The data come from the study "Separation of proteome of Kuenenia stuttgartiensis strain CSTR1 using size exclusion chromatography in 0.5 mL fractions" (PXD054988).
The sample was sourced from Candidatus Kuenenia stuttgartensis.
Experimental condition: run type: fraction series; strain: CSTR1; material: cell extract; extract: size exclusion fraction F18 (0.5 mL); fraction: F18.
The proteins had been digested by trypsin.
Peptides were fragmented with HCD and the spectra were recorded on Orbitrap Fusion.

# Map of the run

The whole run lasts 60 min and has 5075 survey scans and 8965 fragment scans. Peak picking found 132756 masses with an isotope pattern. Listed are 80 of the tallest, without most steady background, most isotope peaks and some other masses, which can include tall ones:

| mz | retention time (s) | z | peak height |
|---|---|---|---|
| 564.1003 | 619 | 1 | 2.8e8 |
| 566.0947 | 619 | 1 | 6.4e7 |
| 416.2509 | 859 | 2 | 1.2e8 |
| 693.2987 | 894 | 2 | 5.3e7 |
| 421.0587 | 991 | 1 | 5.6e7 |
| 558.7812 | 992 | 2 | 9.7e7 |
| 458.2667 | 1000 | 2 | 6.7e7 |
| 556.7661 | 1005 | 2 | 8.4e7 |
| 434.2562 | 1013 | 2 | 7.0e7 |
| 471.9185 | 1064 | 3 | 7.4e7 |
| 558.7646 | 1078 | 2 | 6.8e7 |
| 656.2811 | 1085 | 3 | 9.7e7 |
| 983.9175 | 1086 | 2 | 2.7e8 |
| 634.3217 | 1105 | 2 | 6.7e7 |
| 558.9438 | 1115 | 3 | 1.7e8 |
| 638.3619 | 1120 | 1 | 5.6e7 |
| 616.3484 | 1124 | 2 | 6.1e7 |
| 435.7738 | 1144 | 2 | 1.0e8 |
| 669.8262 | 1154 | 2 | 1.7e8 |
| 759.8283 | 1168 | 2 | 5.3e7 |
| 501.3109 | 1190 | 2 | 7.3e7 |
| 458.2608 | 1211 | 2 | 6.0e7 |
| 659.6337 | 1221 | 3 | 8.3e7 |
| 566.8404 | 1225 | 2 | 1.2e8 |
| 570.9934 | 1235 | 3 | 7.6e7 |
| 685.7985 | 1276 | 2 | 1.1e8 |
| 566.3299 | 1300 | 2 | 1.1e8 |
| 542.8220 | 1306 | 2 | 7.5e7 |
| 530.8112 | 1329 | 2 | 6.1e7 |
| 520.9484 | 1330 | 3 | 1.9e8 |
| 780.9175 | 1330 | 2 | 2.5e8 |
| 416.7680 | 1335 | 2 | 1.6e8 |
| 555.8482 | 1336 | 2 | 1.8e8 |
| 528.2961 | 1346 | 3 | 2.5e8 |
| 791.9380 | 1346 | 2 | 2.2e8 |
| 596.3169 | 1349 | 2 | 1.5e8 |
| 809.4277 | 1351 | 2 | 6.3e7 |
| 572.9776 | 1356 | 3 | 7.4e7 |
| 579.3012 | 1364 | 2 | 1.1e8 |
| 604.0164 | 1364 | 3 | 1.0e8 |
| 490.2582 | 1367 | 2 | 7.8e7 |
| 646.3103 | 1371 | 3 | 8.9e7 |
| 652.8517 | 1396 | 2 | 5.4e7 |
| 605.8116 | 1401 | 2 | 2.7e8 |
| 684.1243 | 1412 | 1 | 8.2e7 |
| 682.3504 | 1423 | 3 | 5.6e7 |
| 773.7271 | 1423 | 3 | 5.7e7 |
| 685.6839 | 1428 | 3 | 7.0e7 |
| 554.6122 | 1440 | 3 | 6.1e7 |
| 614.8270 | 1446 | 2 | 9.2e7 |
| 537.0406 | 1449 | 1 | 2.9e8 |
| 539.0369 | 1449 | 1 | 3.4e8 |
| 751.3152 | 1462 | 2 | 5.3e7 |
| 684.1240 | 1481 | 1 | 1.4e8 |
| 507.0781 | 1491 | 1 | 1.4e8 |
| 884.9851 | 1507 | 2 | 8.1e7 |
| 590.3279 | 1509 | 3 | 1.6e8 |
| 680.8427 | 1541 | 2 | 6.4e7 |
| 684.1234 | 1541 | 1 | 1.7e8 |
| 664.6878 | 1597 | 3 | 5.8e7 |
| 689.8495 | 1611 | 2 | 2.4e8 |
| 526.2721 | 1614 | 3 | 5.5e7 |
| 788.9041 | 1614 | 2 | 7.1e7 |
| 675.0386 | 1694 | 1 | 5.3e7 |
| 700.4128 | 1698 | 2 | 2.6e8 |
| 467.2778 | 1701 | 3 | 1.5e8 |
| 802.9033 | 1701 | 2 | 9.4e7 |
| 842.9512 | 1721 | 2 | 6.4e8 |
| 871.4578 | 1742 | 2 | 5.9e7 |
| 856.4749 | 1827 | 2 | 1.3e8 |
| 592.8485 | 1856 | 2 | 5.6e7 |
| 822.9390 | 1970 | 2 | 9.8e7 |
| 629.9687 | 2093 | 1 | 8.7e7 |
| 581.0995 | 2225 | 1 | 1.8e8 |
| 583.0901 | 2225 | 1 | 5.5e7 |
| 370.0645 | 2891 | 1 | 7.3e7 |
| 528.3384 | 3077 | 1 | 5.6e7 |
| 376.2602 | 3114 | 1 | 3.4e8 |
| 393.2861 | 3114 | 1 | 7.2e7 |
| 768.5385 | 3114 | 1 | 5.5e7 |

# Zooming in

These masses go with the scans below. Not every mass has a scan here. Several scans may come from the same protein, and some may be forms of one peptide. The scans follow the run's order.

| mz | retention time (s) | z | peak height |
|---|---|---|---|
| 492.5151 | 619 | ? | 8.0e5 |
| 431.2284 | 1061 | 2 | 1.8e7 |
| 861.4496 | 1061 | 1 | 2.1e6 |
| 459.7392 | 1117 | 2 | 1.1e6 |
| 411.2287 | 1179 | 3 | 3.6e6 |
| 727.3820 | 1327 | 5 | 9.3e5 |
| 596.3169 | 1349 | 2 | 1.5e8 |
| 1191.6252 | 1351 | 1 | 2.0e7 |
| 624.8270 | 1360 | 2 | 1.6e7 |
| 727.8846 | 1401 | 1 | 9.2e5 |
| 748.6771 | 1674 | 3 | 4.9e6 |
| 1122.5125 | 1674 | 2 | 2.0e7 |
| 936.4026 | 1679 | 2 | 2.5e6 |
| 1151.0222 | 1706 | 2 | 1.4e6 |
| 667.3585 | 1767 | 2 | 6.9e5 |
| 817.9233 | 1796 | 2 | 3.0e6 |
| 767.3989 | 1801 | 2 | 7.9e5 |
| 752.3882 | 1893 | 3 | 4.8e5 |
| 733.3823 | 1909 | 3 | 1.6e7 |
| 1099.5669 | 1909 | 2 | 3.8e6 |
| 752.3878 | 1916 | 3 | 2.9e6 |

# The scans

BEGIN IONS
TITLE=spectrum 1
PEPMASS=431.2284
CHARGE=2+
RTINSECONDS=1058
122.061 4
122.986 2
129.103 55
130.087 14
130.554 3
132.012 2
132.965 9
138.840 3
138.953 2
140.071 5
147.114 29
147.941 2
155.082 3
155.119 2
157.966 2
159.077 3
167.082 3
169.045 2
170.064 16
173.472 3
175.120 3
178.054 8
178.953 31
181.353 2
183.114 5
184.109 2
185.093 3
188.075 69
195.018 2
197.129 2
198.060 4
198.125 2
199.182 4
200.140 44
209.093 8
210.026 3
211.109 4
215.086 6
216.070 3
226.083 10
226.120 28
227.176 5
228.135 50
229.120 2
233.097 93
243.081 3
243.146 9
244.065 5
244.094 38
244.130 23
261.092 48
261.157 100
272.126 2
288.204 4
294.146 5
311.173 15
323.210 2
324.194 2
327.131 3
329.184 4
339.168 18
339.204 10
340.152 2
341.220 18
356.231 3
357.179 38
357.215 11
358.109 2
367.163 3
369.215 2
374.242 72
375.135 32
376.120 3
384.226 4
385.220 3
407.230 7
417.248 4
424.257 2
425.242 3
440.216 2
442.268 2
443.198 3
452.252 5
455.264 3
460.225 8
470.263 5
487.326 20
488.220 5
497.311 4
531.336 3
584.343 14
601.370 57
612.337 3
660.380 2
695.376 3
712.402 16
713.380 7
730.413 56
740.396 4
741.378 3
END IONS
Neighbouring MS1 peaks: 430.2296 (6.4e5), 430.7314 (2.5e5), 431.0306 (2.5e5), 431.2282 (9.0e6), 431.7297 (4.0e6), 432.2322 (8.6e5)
Assignments: 129.103 [y1-H2O] | 130.087 [y1-NH3] | 147.114 [y1] | 199.182 [int(IL-CO)] | 200.140 [int(NI-CO)] | 226.083 [int(EN-H2O)] | 227.176 [int(IL)] | 228.135 [int(NI)] | 233.097 [a2] | 243.081 [b2-H2O] | 243.146 [y2-H2O] | 244.094 [int(EN)] | 244.130 [y2-NH3] | 261.092 [b2] | 261.157 [y2] | 339.168 [int(ENI-H2O)] | 341.220 [int(NIL)] | 356.231 [y3-H2O] | 357.179 [int(ENI)] | 357.215 [y3-NH3] | 358.109 [b3-NH3] | 374.242 [y3] | 375.135 [b3] | 455.264 [int(NILN)] | 460.225 [a4] | 470.263 [int(ENIL)] | 487.326 [y4] | 488.220 [b4] | 584.343 [y5-NH3] | 601.370 [y5] | 712.402 [y6-H2O] | 713.380 [y6-NH3] | 730.413 [y6]
Best hit: MENILNK (confidence 99%)
Protein: Hemerythrin HHE cation binding domain protein (KsCSTR_40340, Q1Q7N9, Kuenenia stuttgartiensis)

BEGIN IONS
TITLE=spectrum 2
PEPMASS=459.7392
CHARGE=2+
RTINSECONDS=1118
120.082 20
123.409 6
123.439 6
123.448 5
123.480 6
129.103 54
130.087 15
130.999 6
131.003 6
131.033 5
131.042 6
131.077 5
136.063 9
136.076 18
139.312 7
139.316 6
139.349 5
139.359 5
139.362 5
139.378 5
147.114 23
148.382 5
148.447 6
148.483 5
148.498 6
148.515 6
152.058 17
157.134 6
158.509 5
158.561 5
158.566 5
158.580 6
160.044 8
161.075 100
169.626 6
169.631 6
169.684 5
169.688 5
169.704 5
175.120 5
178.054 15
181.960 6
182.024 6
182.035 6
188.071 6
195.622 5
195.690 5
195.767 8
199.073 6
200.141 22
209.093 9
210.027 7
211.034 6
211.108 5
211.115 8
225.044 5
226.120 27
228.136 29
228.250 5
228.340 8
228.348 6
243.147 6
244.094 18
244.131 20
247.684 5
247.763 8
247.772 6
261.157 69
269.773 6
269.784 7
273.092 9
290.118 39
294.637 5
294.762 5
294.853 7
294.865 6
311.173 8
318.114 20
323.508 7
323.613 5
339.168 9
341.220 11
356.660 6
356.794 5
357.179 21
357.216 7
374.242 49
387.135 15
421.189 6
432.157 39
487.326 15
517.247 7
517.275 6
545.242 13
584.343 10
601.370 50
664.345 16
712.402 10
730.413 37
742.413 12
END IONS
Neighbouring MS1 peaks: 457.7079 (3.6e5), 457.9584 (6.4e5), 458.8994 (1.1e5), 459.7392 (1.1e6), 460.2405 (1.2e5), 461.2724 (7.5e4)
Relative to scan 1, this peptide measures about 57.02 Da heavier. Shared peaks include that scan's y1, y2, y3, y4, y5 and y6. Moved by the same mass: that scan's b2 to 318.114, b3 to 432.157, b4 to 545.242.
Assignments: 129.103 [y1-H2O] | 130.087 [y1-NH3] | 147.114 [y1] | 161.075 [a1] | 200.141 [int(NI-CO)] | 228.136 [int(NI)] | 243.147 [y2-H2O] | 244.094 [int(EN)] | 244.131 [y2-NH3] | 261.157 [y2] | 290.118 [a2] | 318.114 [b2] | 339.168 [int(ENI-H2O)] | 341.220 [int(NIL)] | 357.179 [int(ENI)] | 357.216 [y3-NH3] | 374.242 [y3] | 432.157 [b3] | 487.326 [y4] | 517.247 [a4] | 545.242 [b4] | 584.343 [y5-NH3] | 601.370 [y5] | 712.402 [y6-H2O] | 730.413 [y6]
Best hit: [Carbamidomethyl]-MENILNK (confidence 90%)
Protein: Hemerythrin HHE cation binding domain protein (KsCSTR_40340, Q1Q7N9, Kuenenia stuttgartiensis)

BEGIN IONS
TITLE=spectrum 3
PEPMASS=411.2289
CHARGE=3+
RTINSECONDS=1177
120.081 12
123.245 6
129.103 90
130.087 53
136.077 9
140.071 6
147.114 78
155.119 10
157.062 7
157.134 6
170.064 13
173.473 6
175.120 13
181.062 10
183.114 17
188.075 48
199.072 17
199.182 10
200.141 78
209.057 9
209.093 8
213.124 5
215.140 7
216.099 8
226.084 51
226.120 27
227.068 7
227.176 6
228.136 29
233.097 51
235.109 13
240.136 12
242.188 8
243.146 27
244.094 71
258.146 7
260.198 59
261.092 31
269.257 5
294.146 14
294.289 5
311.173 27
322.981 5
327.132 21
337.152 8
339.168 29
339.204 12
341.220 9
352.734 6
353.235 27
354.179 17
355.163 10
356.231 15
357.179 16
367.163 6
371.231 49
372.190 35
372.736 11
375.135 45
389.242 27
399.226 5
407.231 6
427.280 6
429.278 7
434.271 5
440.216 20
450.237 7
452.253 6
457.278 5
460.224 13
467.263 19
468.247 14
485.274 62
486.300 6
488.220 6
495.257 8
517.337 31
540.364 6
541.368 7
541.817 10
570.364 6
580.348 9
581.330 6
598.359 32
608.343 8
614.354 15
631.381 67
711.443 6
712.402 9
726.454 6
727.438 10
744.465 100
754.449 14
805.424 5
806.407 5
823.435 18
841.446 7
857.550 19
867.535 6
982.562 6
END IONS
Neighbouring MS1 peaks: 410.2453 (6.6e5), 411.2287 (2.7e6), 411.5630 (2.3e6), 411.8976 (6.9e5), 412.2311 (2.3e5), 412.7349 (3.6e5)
Relative to scan 1, this peptide measures about 370.22 Da heavier. Shared peaks include that scan's b2, b3, b4 and y1. Shifted by that mass: that scan's y2 to 631.381 (y5 here), y3 to 744.465 (y6 here), y4 to 857.550 (y7 here).
Assignments: 129.103 [y1-H2O] | 130.087 [y1-NH3] | 147.114 [y1] | 233.097 [a2] | 242.188 [y2-H2O] | 260.198 [y2] | 261.092 [b2] | 339.168 [int(ENI-H2O)] | 341.220 [int(NIL)] | 354.179 [int(NKE-H2O)] | 356.231 [int(LNK)] | 357.179 [int(ENI)] | 371.231 [y3-H2O] | 372.190 [int(NKE)] | 372.736 [y6++] | 375.135 [b3] | 389.242 [y3] | 429.278 [y7++] | 460.224 [a4] | 485.274 [int(LNKE)] | 486.300 [y8++] | 488.220 [b4] | 517.337 [y4] | 541.817 [y9-H2O++] | 614.354 [y5-NH3] | 631.381 [y5] | 726.454 [y6-H2O] | 727.438 [y6-NH3] | 744.465 [y6] | 857.550 [y7]
Best hit: MENILNKEIK (confidence 99%)
Protein: Hemerythrin HHE cation binding domain protein (KsCSTR_40340, Q1Q7N9, Kuenenia stuttgartiensis)

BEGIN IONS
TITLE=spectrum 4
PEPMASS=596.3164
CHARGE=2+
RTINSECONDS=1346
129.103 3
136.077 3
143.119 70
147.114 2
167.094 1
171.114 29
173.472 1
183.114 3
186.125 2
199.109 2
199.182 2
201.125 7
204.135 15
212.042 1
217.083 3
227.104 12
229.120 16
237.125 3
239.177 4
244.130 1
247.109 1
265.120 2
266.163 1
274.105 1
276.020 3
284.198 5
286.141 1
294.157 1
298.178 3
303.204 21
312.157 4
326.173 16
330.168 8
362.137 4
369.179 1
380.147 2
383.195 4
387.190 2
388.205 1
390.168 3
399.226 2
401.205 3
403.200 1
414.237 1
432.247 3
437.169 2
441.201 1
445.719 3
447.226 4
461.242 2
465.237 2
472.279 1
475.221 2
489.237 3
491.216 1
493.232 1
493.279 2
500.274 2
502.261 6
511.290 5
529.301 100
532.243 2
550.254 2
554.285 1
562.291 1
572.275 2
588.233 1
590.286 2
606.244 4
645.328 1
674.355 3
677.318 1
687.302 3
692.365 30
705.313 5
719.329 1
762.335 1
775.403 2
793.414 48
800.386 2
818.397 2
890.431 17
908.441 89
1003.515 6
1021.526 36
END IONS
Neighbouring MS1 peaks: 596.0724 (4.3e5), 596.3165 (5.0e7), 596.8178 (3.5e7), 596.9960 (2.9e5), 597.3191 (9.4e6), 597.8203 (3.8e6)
Assignments: 129.103 [y1-H2O] | 136.077 [Imm-Y] | 143.119 [a2] | 147.114 [y1] | 171.114 [b2] | 186.125 [y2-H2O] | 199.109 [int(PE-CO)] | 201.125 [int(ID-CO)] | 204.135 [y2] | 217.083 [int(DT)] | 227.104 [int(PE)] | 229.120 [int(ID)] | 237.125 [int(TY-CO)] | 247.109 [int(TY-H2O)] | 265.120 [int(TY)] | 284.198 [b3] | 286.141 [int(EVG)] | 303.204 [y3] | 312.157 [int(IDT-H2O)] | 326.173 [int(PEV)] | 330.168 [int(IDT)] | 362.137 [int(DTY-H2O)] | 380.147 [int(DTY)] | 383.195 [int(PEVG)] | 388.205 [y7-H2O++] | 390.168 [int(YPE)] | 399.226 [b4] | 414.237 [y4-H2O] | 432.247 [y4] | 445.719 [y8-H2O++] | 472.279 [a5] | 489.237 [int(YPEV)] | 491.216 [int(TYPE)] | 493.232 [int(IDTY)] | 500.274 [b5] | 502.261 [y9-H2O++] | 511.290 [y5-H2O] | 529.301 [y5] | 645.328 [b6-H2O] | 674.355 [y6-H2O] | 692.365 [y6] | 775.403 [y7-H2O] | 793.414 [y7] | 890.431 [y8-H2O] | 908.441 [y8] | 1003.515 [y9-H2O] | 1021.526 [y9]
Best hit: GIIDTYPEVGK (confidence 99%)
Protein: Hemerythrin HHE cation binding domain protein (KsCSTR_40340, Q1Q7N9, Kuenenia stuttgartiensis)

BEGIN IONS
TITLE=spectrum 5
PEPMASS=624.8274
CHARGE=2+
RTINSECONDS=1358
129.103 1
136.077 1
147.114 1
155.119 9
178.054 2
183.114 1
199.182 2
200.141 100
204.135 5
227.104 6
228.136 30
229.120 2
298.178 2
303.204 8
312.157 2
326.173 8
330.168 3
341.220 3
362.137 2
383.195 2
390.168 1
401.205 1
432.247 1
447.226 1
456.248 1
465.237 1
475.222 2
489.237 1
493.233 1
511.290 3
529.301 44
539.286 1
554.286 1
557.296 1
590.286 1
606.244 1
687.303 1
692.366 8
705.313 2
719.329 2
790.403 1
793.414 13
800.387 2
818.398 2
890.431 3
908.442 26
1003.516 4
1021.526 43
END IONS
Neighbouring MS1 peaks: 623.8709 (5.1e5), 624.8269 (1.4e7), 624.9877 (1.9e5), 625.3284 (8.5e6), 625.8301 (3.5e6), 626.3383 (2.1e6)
Compared with scan 4, the neutral mass is about 57.02 Da heavier. Recurring here: scan 4's y2, y3, y4, y5, y6, y7, y8 and y9. Moved by the same mass: that scan's b2 to 228.136, b3 to 341.220, b4 to 456.248, b5 to 557.296.
Assignments: 129.103 [y1-H2O] | 136.077 [Imm-Y] | 147.114 [y1] | 200.141 [a2] | 204.135 [y2] | 227.104 [int(PE)] | 228.136 [b2] | 229.120 [int(ID)] | 303.204 [y3] | 312.157 [int(IDT-H2O)] | 326.173 [int(PEV)] | 330.168 [int(IDT)] | 341.220 [b3] | 383.195 [int(PEVG)] | 390.168 [int(YPE)] | 432.247 [y4] | 456.248 [b4] | 489.237 [int(YPEV)] | 493.233 [int(IDTY)] | 511.290 [y5-H2O] | 529.301 [y5] | 539.286 [b5-H2O] | 557.296 [b5] | 692.366 [y6] | 793.414 [y7] | 890.431 [y8-H2O] | 908.442 [y8] | 1003.516 [y9-H2O] | 1021.526 [y9]
Best hit: [Carbamidomethyl]-GIIDTYPEVGK (confidence 65%); or something unlisted (confidence 35%)
Protein: Hemerythrin HHE cation binding domain protein (KsCSTR_40340, Q1Q7N9, Kuenenia stuttgartiensis), if the peptide is right

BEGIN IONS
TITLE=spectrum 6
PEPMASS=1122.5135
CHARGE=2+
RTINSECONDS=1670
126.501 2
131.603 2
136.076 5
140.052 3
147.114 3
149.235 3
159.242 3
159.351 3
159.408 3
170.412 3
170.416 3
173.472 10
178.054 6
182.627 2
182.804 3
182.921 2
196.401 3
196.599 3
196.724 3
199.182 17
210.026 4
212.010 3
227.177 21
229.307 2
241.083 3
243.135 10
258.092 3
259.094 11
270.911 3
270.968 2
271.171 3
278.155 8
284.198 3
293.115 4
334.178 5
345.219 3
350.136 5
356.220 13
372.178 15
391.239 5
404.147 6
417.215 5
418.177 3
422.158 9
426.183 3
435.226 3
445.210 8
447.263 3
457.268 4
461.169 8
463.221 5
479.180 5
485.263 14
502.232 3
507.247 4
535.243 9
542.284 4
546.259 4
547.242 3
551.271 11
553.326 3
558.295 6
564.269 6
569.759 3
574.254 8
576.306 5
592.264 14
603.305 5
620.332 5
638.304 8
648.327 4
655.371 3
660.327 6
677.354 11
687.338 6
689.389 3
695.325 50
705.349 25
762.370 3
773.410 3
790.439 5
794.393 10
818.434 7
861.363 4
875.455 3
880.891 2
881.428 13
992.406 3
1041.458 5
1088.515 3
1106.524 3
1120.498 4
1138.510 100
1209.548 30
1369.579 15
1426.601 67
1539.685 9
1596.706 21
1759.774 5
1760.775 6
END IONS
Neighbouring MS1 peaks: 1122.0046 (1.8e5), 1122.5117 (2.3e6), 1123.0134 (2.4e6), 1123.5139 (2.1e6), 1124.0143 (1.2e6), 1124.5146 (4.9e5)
Assignments: 136.076 [Imm-Y] | 147.114 [y1] | 199.182 [a2] | 227.177 [b2] | 241.083 [int(EE-H2O)] | 243.135 [int(LE)] | 258.092 [int(PC[Carbamidomethyl])] | 259.094 [int(EE)] | 278.155 [y2] | 293.115 [int(EY)] | 334.178 [int(YGI)] | 350.136 [int(EYG)] | 356.220 [b3] | 372.178 [int(LEE)] | 391.239 [y3] | 404.147 [int(EEY-H2O)] | 418.177 [int(GSC[Carbamidomethyl]L)] | 422.158 [int(EEY)] | 457.268 [a4] | 463.221 [int(EYGI)] | 479.180 [int(EEYG)] | 485.263 [b4] | 535.243 [int(LEEY)] | 551.271 [y4] | 569.759 [y10++] | 620.332 [a5] | 638.304 [y5] | 648.327 [b5] | 677.354 [a6] | 687.338 [b6-H2O] | 695.325 [y6] | 705.349 [b6] | 790.439 [a7] | 794.393 [y7] | 818.434 [b7] | 875.455 [b8] | 881.428 [y8] | 1041.458 [y9] | 1088.515 [b10-H2O] | 1106.524 [b10] | 1120.498 [y10-H2O] | 1138.510 [y10] | 1209.548 [y11] | 1369.579 [y12] | 1426.601 [y13] | 1539.685 [y14] | 1596.706 [y15] | 1759.774 [y16] | 1760.775 [y16 M+1]
Best hit: ILEEYGIGC[Carbamidomethyl]APC[Carbamidomethyl]SVGSC[Carbamidomethyl]LMK (confidence 99%)
Protein: Hemerythrin HHE cation binding domain protein (KsCSTR_40340, Q1Q7N9, Kuenenia stuttgartiensis)

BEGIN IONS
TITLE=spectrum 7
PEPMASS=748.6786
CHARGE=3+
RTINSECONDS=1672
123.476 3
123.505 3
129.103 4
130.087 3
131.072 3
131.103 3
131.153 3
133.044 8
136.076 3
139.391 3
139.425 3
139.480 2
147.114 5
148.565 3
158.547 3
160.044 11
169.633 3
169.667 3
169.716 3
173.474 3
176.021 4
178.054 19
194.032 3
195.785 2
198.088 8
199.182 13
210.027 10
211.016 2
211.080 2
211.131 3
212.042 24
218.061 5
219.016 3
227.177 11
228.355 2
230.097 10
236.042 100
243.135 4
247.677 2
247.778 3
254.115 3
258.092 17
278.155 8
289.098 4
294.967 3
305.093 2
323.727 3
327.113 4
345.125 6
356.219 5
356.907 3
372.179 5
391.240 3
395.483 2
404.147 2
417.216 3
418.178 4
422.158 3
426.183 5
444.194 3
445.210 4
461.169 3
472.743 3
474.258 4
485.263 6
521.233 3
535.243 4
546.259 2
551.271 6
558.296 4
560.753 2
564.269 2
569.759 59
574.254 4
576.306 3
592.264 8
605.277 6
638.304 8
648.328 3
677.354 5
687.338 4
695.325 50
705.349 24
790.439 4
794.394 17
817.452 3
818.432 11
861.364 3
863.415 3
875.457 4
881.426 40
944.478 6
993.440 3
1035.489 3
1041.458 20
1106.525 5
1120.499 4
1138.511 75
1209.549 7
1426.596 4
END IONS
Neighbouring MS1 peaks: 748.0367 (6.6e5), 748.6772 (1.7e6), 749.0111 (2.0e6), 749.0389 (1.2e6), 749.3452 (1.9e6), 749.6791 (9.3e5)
Same neutral mass as scan 6, at another charge and at about the same time. The peaks in common include scan 6's y6, y7, y8, y9, y10, y10++, y11 and y13.
Assignments: 129.103 [y1-H2O] | 130.087 [y1-NH3] | 133.044 [Imm-C(cam)] | 136.076 [Imm-Y] | 147.114 [y1] | 199.182 [a2] | 218.061 [int(GC[Carbamidomethyl])] | 227.177 [b2] | 230.097 [int(PC[Carbamidomethyl]-CO)] | 243.135 [int(LE)] | 258.092 [int(PC[Carbamidomethyl])] | 278.155 [y2] | 289.098 [int(GC[Carbamidomethyl]A)] | 305.093 [int(GSC[Carbamidomethyl])] | 327.113 [int(PC[Carbamidomethyl]S-H2O)] | 345.125 [int(PC[Carbamidomethyl]S)] | 356.219 [b3] | 372.179 [int(LEE)] | 391.240 [y3] | 404.147 [int(EEY-H2O)] | 418.178 [int(GSC[Carbamidomethyl]L)] | 422.158 [int(EEY)] | 444.194 [int(PC[Carbamidomethyl]SV)] | 485.263 [b4] | 521.233 [y9++] | 535.243 [int(LEEY)] | 551.271 [y4] | 560.753 [y10-H2O++] | 569.759 [y10++] | 605.277 [y11++] | 638.304 [y5] | 648.328 [b5] | 677.354 [a6] | 687.338 [b6-H2O] | 695.325 [y6] | 705.349 [b6] | 790.439 [a7] | 794.394 [y7] | 818.432 [b7] | 863.415 [y8-H2O] | 875.457 [b8] | 881.426 [y8] | 1035.489 [b9] | 1041.458 [y9] | 1106.525 [b10] | 1120.499 [y10-H2O] | 1138.511 [y10] | 1209.549 [y11] | 1426.596 [y13]
Best hit: ILEEYGIGC[Carbamidomethyl]APC[Carbamidomethyl]SVGSC[Carbamidomethyl]LMK (confidence 99%)
Protein: Hemerythrin HHE cation binding domain protein (KsCSTR_40340, Q1Q7N9, Kuenenia stuttgartiensis)

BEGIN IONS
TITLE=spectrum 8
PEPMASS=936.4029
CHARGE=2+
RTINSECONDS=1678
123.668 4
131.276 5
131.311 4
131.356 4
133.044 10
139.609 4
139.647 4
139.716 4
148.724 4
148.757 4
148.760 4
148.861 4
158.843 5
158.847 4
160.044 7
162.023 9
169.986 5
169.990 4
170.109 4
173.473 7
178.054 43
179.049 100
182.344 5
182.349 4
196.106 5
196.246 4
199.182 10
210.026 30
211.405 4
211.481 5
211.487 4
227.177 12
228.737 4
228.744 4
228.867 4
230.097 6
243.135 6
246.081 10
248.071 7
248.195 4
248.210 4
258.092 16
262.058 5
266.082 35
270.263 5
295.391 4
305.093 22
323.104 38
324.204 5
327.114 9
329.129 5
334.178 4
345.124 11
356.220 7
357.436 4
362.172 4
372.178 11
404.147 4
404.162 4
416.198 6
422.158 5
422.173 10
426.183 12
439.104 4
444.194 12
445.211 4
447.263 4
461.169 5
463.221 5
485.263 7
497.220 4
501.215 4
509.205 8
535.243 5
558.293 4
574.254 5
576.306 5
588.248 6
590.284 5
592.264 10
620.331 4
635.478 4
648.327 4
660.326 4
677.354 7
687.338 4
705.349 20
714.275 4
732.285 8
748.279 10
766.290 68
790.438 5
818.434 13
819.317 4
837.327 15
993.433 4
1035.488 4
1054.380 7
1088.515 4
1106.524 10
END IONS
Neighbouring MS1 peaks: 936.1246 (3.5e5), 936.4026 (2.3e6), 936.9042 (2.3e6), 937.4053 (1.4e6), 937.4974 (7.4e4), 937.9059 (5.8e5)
Relative to scan 6, the neutral mass is about 372.22 Da lighter. Recurring here: that scan's b2, b3, b4, b5, b6, b7 and b10. Shifted by that mass: that scan's y4 to 179.049 (y1 here), y5 to 266.082 (y2 here), y6 to 323.104 (y3 here), y7 to 422.173 (y4 here), y8 to 509.205 (y5 here).
Assignments: 133.044 [Imm-C(cam)] | 179.049 [y1] | 199.182 [a2] | 227.177 [b2] | 230.097 [int(PC[Carbamidomethyl]-CO)] | 243.135 [int(LE)] | 248.071 [y2-H2O] | 258.092 [int(PC[Carbamidomethyl])] | 266.082 [y2] | 305.093 [y3-H2O] | 323.104 [y3] | 327.114 [int(PC[Carbamidomethyl]S-H2O)] | 329.129 [int(C[Carbamidomethyl]AP)] | 334.178 [int(YGI)] | 345.124 [int(PC[Carbamidomethyl]S)] | 356.220 [b3] | 372.178 [int(LEE)] | 404.147 [int(EEY-H2O)] | 404.162 [y4-H2O] | 422.158 [int(EEY)] | 422.173 [y4] | 444.194 [int(PC[Carbamidomethyl]SV)] | 463.221 [int(EYGI)] | 485.263 [b4] | 501.215 [int(PC[Carbamidomethyl]SVG)] | 509.205 [y5] | 535.243 [int(LEEY)] | 588.248 [int(PC[Carbamidomethyl]SVGS)] | 620.331 [a5] | 648.327 [b5] | 677.354 [a6] | 687.338 [b6-H2O] | 705.349 [b6] | 748.279 [y7-H2O] | 766.290 [y7] | 790.438 [a7] | 818.434 [b7] | 819.317 [y8-H2O] | 837.327 [y8] | 1035.488 [b9] | 1054.380 [y10] | 1088.515 [b10-H2O] | 1106.524 [b10]
Best hit: ILEEYGIGC[Carbamidomethyl]APC[Carbamidomethyl]SVGSC[Carbamidomethyl] (confidence 99%)
Protein: Hemerythrin HHE cation binding domain protein (KsCSTR_40340, Q1Q7N9, Kuenenia stuttgartiensis)

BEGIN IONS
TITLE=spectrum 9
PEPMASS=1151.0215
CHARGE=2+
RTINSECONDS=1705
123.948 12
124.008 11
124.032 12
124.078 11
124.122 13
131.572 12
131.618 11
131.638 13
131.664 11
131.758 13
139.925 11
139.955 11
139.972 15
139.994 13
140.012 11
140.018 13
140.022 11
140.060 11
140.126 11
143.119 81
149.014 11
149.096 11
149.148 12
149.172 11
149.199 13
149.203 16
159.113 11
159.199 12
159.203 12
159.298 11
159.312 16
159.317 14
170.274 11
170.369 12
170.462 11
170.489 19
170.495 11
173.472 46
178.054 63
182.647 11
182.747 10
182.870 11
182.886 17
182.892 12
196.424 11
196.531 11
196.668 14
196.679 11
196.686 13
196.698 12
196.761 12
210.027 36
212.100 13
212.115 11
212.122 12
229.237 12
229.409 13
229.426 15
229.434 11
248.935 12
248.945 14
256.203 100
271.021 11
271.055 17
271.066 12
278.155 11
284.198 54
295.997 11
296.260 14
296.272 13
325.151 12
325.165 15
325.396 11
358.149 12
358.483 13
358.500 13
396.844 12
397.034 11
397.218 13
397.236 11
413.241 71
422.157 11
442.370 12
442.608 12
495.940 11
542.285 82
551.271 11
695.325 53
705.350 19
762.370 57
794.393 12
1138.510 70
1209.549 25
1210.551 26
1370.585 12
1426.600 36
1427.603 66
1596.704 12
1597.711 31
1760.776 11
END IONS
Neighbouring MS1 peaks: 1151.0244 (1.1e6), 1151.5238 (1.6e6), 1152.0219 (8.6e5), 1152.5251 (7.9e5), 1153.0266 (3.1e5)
Relative to scan 7, this peptide measures about 57.01 Da heavier. The peaks in common include scan 7's y2, y4, y6, y7, y10, y11 and y13. Shifted by that mass: that scan's b2 to 284.198, b3 to 413.241, b4 to 542.285, b5 to 705.350, b6 to 762.370.
Assignments: 143.119 [a1] | 256.203 [a2] | 278.155 [y2] | 284.198 [b2] | 413.241 [b3] | 422.157 [int(EEY)] | 542.285 [b4] | 551.271 [y4] | 695.325 [y6] | 705.350 [b5] | 762.370 [b6] | 794.393 [y7] | 1138.510 [y10] | 1209.549 [y11] | 1210.551 [y11 M+1] | 1426.600 [y13] | 1596.704 [y15]
Best hit: [Carbamidomethyl]-ILEEYGIGC[Carbamidomethyl]APC[Carbamidomethyl]SVGSC[Carbamidomethyl]LMK (confidence 75%); or something unlisted (confidence 25%)
Protein: Hemerythrin HHE cation binding domain protein (KsCSTR_40340, Q1Q7N9, Kuenenia stuttgartiensis), if the peptide is right

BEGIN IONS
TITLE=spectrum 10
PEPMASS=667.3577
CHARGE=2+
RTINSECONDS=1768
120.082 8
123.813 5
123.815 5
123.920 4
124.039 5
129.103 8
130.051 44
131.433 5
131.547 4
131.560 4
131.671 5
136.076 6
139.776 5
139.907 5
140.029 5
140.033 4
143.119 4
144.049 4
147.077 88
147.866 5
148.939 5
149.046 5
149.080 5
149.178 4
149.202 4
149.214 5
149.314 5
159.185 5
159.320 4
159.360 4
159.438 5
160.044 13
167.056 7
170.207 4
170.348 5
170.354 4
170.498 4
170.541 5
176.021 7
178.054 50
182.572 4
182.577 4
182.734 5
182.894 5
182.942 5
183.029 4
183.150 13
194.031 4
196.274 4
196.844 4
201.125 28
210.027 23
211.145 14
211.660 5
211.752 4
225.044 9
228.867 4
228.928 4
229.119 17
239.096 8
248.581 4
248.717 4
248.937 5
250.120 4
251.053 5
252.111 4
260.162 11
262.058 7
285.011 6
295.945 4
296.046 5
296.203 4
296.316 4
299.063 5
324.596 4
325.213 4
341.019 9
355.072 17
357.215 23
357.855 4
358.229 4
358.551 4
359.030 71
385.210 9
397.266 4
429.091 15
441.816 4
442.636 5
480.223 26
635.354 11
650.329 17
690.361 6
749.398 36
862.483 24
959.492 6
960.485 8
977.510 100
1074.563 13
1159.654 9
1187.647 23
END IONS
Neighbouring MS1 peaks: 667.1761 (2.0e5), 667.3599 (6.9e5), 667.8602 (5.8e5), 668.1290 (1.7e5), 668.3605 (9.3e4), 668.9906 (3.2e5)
Assignments: 130.051 [y1-NH3] | 147.077 [y1] | 183.150 [int(PL-CO)] | 201.125 [a2] | 211.145 [int(PL)] | 229.119 [b2] | 252.111 [int(HN)] | 260.162 [y2] | 357.215 [y3] | 385.210 [b4] | 480.223 [int(HNLD)] | 635.354 [b6] | 749.398 [b7] | 862.483 [b8] | 959.492 [b9-H2O] | 960.485 [b9-NH3] | 977.510 [b9] | 1074.563 [b10] | 1159.654 [a11] | 1187.647 [b11]
Best hit: DIVGIHNLDPLQ (confidence 99%)
Protein: Hemerythrin HHE cation binding domain protein (KsCSTR_40340, Q1Q7N9, Kuenenia stuttgartiensis)

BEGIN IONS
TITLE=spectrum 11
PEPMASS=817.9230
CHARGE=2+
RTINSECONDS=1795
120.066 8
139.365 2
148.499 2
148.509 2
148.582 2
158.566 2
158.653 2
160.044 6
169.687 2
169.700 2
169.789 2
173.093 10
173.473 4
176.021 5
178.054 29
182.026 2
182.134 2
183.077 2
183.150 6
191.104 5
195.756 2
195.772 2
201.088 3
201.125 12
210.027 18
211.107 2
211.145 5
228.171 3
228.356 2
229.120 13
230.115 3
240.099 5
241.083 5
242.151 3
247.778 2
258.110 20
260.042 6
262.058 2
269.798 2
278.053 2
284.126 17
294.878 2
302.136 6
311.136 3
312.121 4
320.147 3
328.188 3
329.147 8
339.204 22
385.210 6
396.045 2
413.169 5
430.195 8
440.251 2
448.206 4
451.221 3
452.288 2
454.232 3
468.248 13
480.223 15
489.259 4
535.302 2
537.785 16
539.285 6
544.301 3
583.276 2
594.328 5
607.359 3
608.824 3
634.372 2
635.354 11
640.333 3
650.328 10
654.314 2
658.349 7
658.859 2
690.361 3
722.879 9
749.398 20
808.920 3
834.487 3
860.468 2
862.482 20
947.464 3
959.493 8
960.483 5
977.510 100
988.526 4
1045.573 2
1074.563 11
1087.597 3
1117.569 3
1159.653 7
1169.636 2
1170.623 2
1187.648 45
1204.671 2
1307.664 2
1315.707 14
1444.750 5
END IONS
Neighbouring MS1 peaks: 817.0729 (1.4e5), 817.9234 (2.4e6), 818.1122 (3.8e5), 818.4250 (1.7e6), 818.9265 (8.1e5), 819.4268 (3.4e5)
Relative to scan 10, the neutral mass is about 301.13 Da heavier. The peaks in common include scan 10's b2, b4, b6, b7, b8, b9, b10 and b11. Shifted by that mass: that scan's y1 to 448.206 (y4 here), y3 to 658.349 (y6 here).
Assignments: 120.066 [y1] | 173.093 [y2-H2O] | 183.077 [int(EA-H2O)] | 183.150 [int(PL-CO)] | 191.104 [y2] | 201.088 [int(EA)] | 201.125 [a2] | 211.107 [b2-H2O] | 211.145 [int(PL)] | 229.120 [b2] | 230.115 [int(QE-CO)] | 240.099 [int(QE-H2O)] | 242.151 [int(LQ)] | 258.110 [int(QE)] | 302.136 [y3-H2O] | 311.136 [int(QEA-H2O)] | 320.147 [y3] | 328.188 [b3] | 329.147 [int(QEA)] | 339.204 [int(PLQ)] | 385.210 [b4] | 430.195 [y4-H2O] | 448.206 [y4] | 454.232 [int(DPLQ)] | 468.248 [int(PLQE)] | 480.223 [int(HNLD)] | 489.259 [b9++] | 537.785 [b10++] | 539.285 [int(PLQEA)] | 594.328 [b11++] | 607.359 [a6] | 635.354 [b6] | 640.333 [y6-H2O] | 658.349 [y6] | 722.879 [b13++] | 749.398 [b7] | 808.920 [prec-H2O++] | 834.487 [a8] | 862.482 [b8] | 959.493 [b9-H2O] | 960.483 [b9-NH3] | 977.510 [b9] | 1074.563 [b10] | 1159.653 [a11] | 1169.636 [b11-H2O] | 1170.623 [b11-NH3] | 1187.648 [b11] | 1307.664 [y12] | 1315.707 [b12] | 1444.750 [b13]
Best hit: DIVGIHNLDPLQEAT (confidence 99%)
Protein: Hemerythrin HHE cation binding domain protein (KsCSTR_40340, Q1Q7N9, Kuenenia stuttgartiensis)

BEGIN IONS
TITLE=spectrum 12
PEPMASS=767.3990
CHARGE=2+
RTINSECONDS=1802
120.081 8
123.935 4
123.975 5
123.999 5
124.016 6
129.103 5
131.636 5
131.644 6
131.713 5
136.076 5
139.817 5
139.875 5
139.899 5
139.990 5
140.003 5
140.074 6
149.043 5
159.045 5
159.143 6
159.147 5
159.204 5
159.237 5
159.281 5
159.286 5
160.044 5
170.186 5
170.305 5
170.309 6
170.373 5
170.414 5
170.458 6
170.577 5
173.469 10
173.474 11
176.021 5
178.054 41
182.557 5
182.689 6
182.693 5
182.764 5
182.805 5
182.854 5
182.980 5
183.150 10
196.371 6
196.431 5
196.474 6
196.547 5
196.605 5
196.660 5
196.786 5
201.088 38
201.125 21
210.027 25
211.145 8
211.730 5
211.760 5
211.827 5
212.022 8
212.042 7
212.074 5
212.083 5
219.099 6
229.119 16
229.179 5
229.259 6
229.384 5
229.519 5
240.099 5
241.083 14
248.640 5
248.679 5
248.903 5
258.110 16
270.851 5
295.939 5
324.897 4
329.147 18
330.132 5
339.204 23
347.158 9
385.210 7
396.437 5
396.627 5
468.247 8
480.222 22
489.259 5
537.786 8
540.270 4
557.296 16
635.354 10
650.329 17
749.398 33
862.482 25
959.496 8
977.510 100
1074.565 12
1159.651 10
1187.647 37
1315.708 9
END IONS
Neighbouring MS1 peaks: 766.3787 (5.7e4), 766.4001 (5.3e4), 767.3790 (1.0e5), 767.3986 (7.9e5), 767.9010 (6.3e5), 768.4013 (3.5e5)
Compared with scan 11, the neutral mass is about 101.05 Da lighter. Shared peaks include scan 11's b7, b8, b9, b9++, b10, b10++, b11 and b12. Moved by the same mass: that scan's y3 to 219.099 (y2 here), y4 to 347.158 (y3 here), y6 to 557.296 (y5 here).
Assignments: 183.150 [int(PL-CO)] | 201.088 [y2-H2O] | 201.125 [a2] | 211.145 [int(PL)] | 219.099 [y2] | 229.119 [b2] | 240.099 [int(QE-H2O)] | 258.110 [int(QE)] | 329.147 [y3-H2O] | 330.132 [y3-NH3] | 339.204 [int(PLQ)] | 347.158 [y3] | 385.210 [b4] | 468.247 [int(PLQE)] | 480.222 [int(HNLD)] | 489.259 [b9++] | 537.786 [b10++] | 540.270 [y5-NH3] | 557.296 [y5] | 635.354 [b6] | 749.398 [b7] | 862.482 [b8] | 959.496 [b9-H2O] | 977.510 [b9] | 1074.565 [b10] | 1159.651 [a11] | 1187.647 [b11] | 1315.708 [b12]
Best hit: DIVGIHNLDPLQEA (confidence 99%)
Protein: Hemerythrin HHE cation binding domain protein (KsCSTR_40340, Q1Q7N9, Kuenenia stuttgartiensis)

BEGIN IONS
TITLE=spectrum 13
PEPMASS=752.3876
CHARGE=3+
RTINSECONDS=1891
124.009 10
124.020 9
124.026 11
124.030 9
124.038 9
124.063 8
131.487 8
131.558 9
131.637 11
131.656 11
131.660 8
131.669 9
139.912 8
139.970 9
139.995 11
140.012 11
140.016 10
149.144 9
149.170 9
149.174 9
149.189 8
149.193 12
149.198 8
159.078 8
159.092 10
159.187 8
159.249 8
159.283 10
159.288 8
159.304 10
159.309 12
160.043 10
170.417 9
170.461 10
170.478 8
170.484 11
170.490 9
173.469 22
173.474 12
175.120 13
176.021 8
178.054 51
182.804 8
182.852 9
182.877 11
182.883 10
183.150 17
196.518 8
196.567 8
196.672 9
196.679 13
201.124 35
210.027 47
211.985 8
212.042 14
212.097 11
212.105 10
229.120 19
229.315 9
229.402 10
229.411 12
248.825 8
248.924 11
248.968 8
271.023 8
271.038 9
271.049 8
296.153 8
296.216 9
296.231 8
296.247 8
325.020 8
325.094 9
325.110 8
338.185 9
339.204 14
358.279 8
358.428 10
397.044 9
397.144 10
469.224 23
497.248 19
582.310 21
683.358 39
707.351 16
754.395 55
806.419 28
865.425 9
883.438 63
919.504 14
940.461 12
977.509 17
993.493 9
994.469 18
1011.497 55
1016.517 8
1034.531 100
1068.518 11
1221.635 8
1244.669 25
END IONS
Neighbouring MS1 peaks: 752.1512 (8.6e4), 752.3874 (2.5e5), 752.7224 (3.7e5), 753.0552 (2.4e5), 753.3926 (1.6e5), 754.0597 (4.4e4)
Assignments: 175.120 [y1] | 201.124 [a2] | 229.120 [b2] | 338.185 [y2] | 339.204 [int(PLQ)] | 469.224 [y3] | 497.248 [y8-H2O++] | 582.310 [y4] | 683.358 [y5] | 754.395 [y6] | 806.419 [b7] | 865.425 [y7-H2O] | 883.438 [y7] | 919.504 [b8] | 993.493 [y8-H2O] | 994.469 [y8-NH3] | 1011.497 [y8] | 1016.517 [b9-H2O] | 1034.531 [b9] | 1221.635 [y10] | 1244.669 [b11]
Best hit: DIVGIH[Carbamidomethyl]NLDPLQEATLMYR (confidence 70%); or something unlisted (confidence 30%)
Protein: Hemerythrin HHE cation binding domain protein (KsCSTR_40340, Q1Q7N9, Kuenenia stuttgartiensis), if the peptide is right

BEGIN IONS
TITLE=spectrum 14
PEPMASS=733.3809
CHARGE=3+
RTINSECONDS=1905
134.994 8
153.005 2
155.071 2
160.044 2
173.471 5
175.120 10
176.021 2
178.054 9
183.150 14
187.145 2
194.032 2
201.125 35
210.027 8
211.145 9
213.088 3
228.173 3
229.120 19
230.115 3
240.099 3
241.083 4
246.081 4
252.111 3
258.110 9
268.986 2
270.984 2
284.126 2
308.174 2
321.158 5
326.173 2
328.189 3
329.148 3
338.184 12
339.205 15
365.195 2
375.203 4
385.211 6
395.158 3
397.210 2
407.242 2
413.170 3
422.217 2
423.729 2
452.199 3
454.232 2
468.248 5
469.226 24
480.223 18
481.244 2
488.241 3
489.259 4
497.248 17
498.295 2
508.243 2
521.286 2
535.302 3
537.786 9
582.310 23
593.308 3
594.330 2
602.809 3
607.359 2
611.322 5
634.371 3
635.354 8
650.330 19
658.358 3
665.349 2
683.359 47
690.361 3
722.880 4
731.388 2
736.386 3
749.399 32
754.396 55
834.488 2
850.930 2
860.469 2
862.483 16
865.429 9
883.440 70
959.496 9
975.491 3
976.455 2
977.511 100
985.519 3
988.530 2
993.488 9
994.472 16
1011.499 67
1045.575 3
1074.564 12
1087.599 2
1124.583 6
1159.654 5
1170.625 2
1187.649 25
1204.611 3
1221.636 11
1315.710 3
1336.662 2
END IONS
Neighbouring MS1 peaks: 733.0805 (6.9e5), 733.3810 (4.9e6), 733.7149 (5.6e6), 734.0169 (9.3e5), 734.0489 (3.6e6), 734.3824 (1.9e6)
Relative to scan 11, this peptide measures about 563.29 Da heavier. Recurring here: scan 11's b9, b9++, b10, b10++, b11, b11++, b12 and b13++. Shifted by that mass: that scan's y1 to 683.359 (y5 here), y2 to 754.396 (y6 here), y3 to 883.440 (y7 here), y4 to 1011.499 (y8 here), y6 to 1221.636 (y10 here).
Assignments: 175.120 [y1] | 183.150 [int(PL-CO)] | 201.125 [a2] | 211.145 [int(PL)] | 213.088 [int(DP)] | 229.120 [b2] | 230.115 [int(QE-CO)] | 240.099 [int(QE-H2O)] | 252.111 [int(HN)] | 258.110 [int(QE)] | 308.174 [int(GIH)] | 321.158 [y2-NH3] | 326.173 [int(LDP)] | 328.189 [b3] | 329.148 [int(QEA)] | 338.184 [y2] | 339.205 [int(PLQ)] | 365.195 [int(IHN)] | 375.203 [b7++] | 385.211 [b4] | 407.242 [int(VGIH)] | 422.217 [int(GIHN)] | 452.199 [y3-NH3] | 454.232 [int(DPLQ)] | 468.248 [int(PLQE)] | 469.226 [y3] | 480.223 [int(HNLD)] | 489.259 [b9++] | 497.248 [y8-H2O++] | 498.295 [b5] | 537.786 [b10++] | 582.310 [y4] | 594.330 [b11++] | 602.809 [y10-NH3++] | 607.359 [a6] | 611.322 [y10++] | 635.354 [b6] | 658.358 [b12++] | 665.349 [y5-H2O] | 683.359 [y5] | 722.880 [b13++] | 731.388 [b7-H2O] | 736.386 [y6-H2O] | 749.399 [b7] | 754.396 [y6] | 834.488 [a8] | 850.930 [y14++] | 862.483 [b8] | 865.429 [y7-H2O] | 883.440 [y7] | 959.496 [b9-H2O] | 977.511 [b9] | 985.519 [y17++] | 993.488 [y8-H2O] | 994.472 [y8-NH3] | 1011.499 [y8] | 1074.564 [b10] | 1124.583 [y9] | 1159.654 [a11] | 1170.625 [b11-NH3] | 1187.649 [b11] | 1204.611 [y10-NH3] | 1221.636 [y10] | 1315.710 [b12] | 1336.662 [y11]
Best hit: DIVGIHNLDPLQEATLMYR (confidence 99%)
Protein: Hemerythrin HHE cation binding domain protein (KsCSTR_40340, Q1Q7N9, Kuenenia stuttgartiensis)

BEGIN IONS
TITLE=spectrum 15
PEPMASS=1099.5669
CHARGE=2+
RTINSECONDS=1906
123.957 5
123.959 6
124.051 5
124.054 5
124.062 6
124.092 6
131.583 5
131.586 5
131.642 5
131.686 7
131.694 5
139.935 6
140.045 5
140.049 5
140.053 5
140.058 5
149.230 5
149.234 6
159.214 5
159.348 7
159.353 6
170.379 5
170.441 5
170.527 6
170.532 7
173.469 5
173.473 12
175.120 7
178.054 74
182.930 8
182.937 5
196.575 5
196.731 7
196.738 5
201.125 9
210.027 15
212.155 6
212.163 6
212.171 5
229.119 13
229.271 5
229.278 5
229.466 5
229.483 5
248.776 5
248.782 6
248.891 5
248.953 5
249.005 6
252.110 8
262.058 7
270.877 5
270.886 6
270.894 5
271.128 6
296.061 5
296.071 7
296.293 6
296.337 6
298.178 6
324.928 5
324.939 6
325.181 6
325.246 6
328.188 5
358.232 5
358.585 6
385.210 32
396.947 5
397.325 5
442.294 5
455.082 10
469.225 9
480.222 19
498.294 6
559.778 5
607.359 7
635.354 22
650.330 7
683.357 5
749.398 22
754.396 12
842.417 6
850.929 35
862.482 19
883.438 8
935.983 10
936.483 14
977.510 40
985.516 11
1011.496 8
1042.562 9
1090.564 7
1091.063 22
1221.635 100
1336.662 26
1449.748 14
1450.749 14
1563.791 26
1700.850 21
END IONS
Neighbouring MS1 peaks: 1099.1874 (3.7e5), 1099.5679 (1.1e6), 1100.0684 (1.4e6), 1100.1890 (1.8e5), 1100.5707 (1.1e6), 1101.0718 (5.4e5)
The same neutral mass as scan 14, in a different charge state and at about the same time. Shared peaks include scan 14's y5, y6, y7, y8, y10, y11, y14++ and y17++.
Assignments: 175.120 [y1] | 201.125 [a2] | 229.119 [b2] | 252.110 [int(HN)] | 328.188 [b3] | 385.210 [b4] | 469.225 [y3] | 480.222 [int(HNLD)] | 498.294 [b5] | 607.359 [a6] | 635.354 [b6] | 683.357 [y5] | 749.398 [b7] | 754.396 [y6] | 842.417 [y14-NH3++] | 850.929 [y14++] | 862.482 [b8] | 883.438 [y7] | 935.983 [y16++] | 936.483 [y16++ M+1] | 977.510 [b9] | 985.516 [y17++] | 1011.496 [y8] | 1090.564 [prec-H2O++] | 1091.063 [prec-NH3++] | 1221.635 [y10] | 1336.662 [y11] | 1449.748 [y12] | 1450.749 [y12 M+1] | 1563.791 [y13] | 1700.850 [y14]
Best hit: DIVGIHNLDPLQEATLMYR (confidence 99%)
Protein: Hemerythrin HHE cation binding domain protein (KsCSTR_40340, Q1Q7N9, Kuenenia stuttgartiensis)

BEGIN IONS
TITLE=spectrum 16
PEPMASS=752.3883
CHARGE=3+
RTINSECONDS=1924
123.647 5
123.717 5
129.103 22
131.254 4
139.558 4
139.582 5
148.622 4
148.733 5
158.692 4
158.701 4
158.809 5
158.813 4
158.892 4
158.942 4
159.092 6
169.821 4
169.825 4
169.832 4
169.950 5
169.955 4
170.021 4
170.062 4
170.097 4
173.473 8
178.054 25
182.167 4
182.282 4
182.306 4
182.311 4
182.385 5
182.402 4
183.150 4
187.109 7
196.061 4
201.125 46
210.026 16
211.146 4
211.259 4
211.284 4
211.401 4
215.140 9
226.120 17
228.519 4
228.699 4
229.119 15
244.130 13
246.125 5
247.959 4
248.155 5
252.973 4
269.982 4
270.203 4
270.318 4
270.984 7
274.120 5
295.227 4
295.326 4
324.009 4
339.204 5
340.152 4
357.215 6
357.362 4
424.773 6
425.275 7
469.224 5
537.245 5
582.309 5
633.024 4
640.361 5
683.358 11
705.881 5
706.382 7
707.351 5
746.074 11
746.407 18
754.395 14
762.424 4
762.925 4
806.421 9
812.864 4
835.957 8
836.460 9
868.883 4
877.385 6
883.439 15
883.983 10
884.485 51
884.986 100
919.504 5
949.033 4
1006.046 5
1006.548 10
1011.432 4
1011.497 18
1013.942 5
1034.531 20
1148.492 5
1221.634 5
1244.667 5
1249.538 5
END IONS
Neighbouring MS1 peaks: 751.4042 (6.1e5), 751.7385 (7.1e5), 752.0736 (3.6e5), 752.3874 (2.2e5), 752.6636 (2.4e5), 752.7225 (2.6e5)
Relative to scan 14, this peptide measures about 57.02 Da heavier. Recurring here: scan 14's b2, y3, y4, y5, y6, y7, y8 and y10. Moved by the same mass: scan 14's b7 to 806.421, b8 to 919.504, b9 to 1034.531, b11 to 1244.667.
Assignments: 201.125 [a2] | 229.119 [b2] | 339.204 [int(PLQ)] | 469.224 [y3] | 537.245 [int(H[Carbamidomethyl]NLD)] | 582.309 [y4] | 683.358 [y5] | 754.395 [y6] | 806.421 [b7] | 883.439 [y7] | 919.504 [b8] | 1011.497 [y8] | 1034.531 [b9] | 1221.634 [y10] | 1244.667 [b11]
Best hit: DIVGIH[Carbamidomethyl]NLDPLQEATLMYR (confidence 65%); or something unlisted (confidence 35%)
Protein: Hemerythrin HHE cation binding domain protein (KsCSTR_40340, Q1Q7N9, Kuenenia stuttgartiensis), if the peptide is right

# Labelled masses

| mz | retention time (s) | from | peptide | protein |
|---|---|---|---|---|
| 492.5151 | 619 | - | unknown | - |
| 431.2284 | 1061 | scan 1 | MENILNK | Hemerythrin HHE cation binding domain protein (Q1Q7N9) |
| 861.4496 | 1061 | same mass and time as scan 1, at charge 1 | MENILNK | Hemerythrin HHE cation binding domain protein (Q1Q7N9) |
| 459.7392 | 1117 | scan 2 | [Carbamidomethyl]-MENILNK | Hemerythrin HHE cation binding domain protein (Q1Q7N9) |
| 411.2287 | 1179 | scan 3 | MENILNKEIK | Hemerythrin HHE cation binding domain protein (Q1Q7N9) |
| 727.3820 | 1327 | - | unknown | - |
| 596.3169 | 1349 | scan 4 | GIIDTYPEVGK | Hemerythrin HHE cation binding domain protein (Q1Q7N9) |
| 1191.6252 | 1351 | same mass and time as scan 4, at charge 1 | GIIDTYPEVGK | Hemerythrin HHE cation binding domain protein (Q1Q7N9) |
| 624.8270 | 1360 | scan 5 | [Carbamidomethyl]-GIIDTYPEVGK (uncertain) | Hemerythrin HHE cation binding domain protein (Q1Q7N9), if the peptide is right |
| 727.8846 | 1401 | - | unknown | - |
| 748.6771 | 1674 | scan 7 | ILEEYGIGC[Carbamidomethyl]APC[Carbamidomethyl]SVGSC[Carbamidomethyl]LMK | Hemerythrin HHE cation binding domain protein (Q1Q7N9) |
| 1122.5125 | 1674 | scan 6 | ILEEYGIGC[Carbamidomethyl]APC[Carbamidomethyl]SVGSC[Carbamidomethyl]LMK | Hemerythrin HHE cation binding domain protein (Q1Q7N9) |
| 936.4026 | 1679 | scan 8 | ILEEYGIGC[Carbamidomethyl]APC[Carbamidomethyl]SVGSC[Carbamidomethyl] | Hemerythrin HHE cation binding domain protein (Q1Q7N9) |
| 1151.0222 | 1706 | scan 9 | [Carbamidomethyl]-ILEEYGIGC[Carbamidomethyl]APC[Carbamidomethyl]SVGSC[Carbamidomethyl]LMK (uncertain) | Hemerythrin HHE cation binding domain protein (Q1Q7N9), if the peptide is right |
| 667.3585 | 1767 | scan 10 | DIVGIHNLDPLQ | Hemerythrin HHE cation binding domain protein (Q1Q7N9) |
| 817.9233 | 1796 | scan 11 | DIVGIHNLDPLQEAT | Hemerythrin HHE cation binding domain protein (Q1Q7N9) |
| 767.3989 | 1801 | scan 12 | DIVGIHNLDPLQEA | Hemerythrin HHE cation binding domain protein (Q1Q7N9) |
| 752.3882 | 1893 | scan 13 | DIVGIH[Carbamidomethyl]NLDPLQEATLMYR (uncertain) | Hemerythrin HHE cation binding domain protein (Q1Q7N9), if the peptide is right |
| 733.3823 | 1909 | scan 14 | DIVGIHNLDPLQEATLMYR | Hemerythrin HHE cation binding domain protein (Q1Q7N9) |
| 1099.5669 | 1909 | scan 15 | DIVGIHNLDPLQEATLMYR | Hemerythrin HHE cation binding domain protein (Q1Q7N9) |
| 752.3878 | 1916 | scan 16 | DIVGIH[Carbamidomethyl]NLDPLQEATLMYR (uncertain) | Hemerythrin HHE cation binding domain protein (Q1Q7N9), if the peptide is right |

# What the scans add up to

- Scans 1, 2, 3, 4, 6, 7, 8, 10, 11, 12, 14 and 15: 9 peptides of Hemerythrin HHE cation binding domain protein (KsCSTR_40340, Q1Q7N9, Kuenenia stuttgartiensis). These scans cover residues 1-60 of its 265 residues. Scans 5, 9, 13 and 16 may belong here too.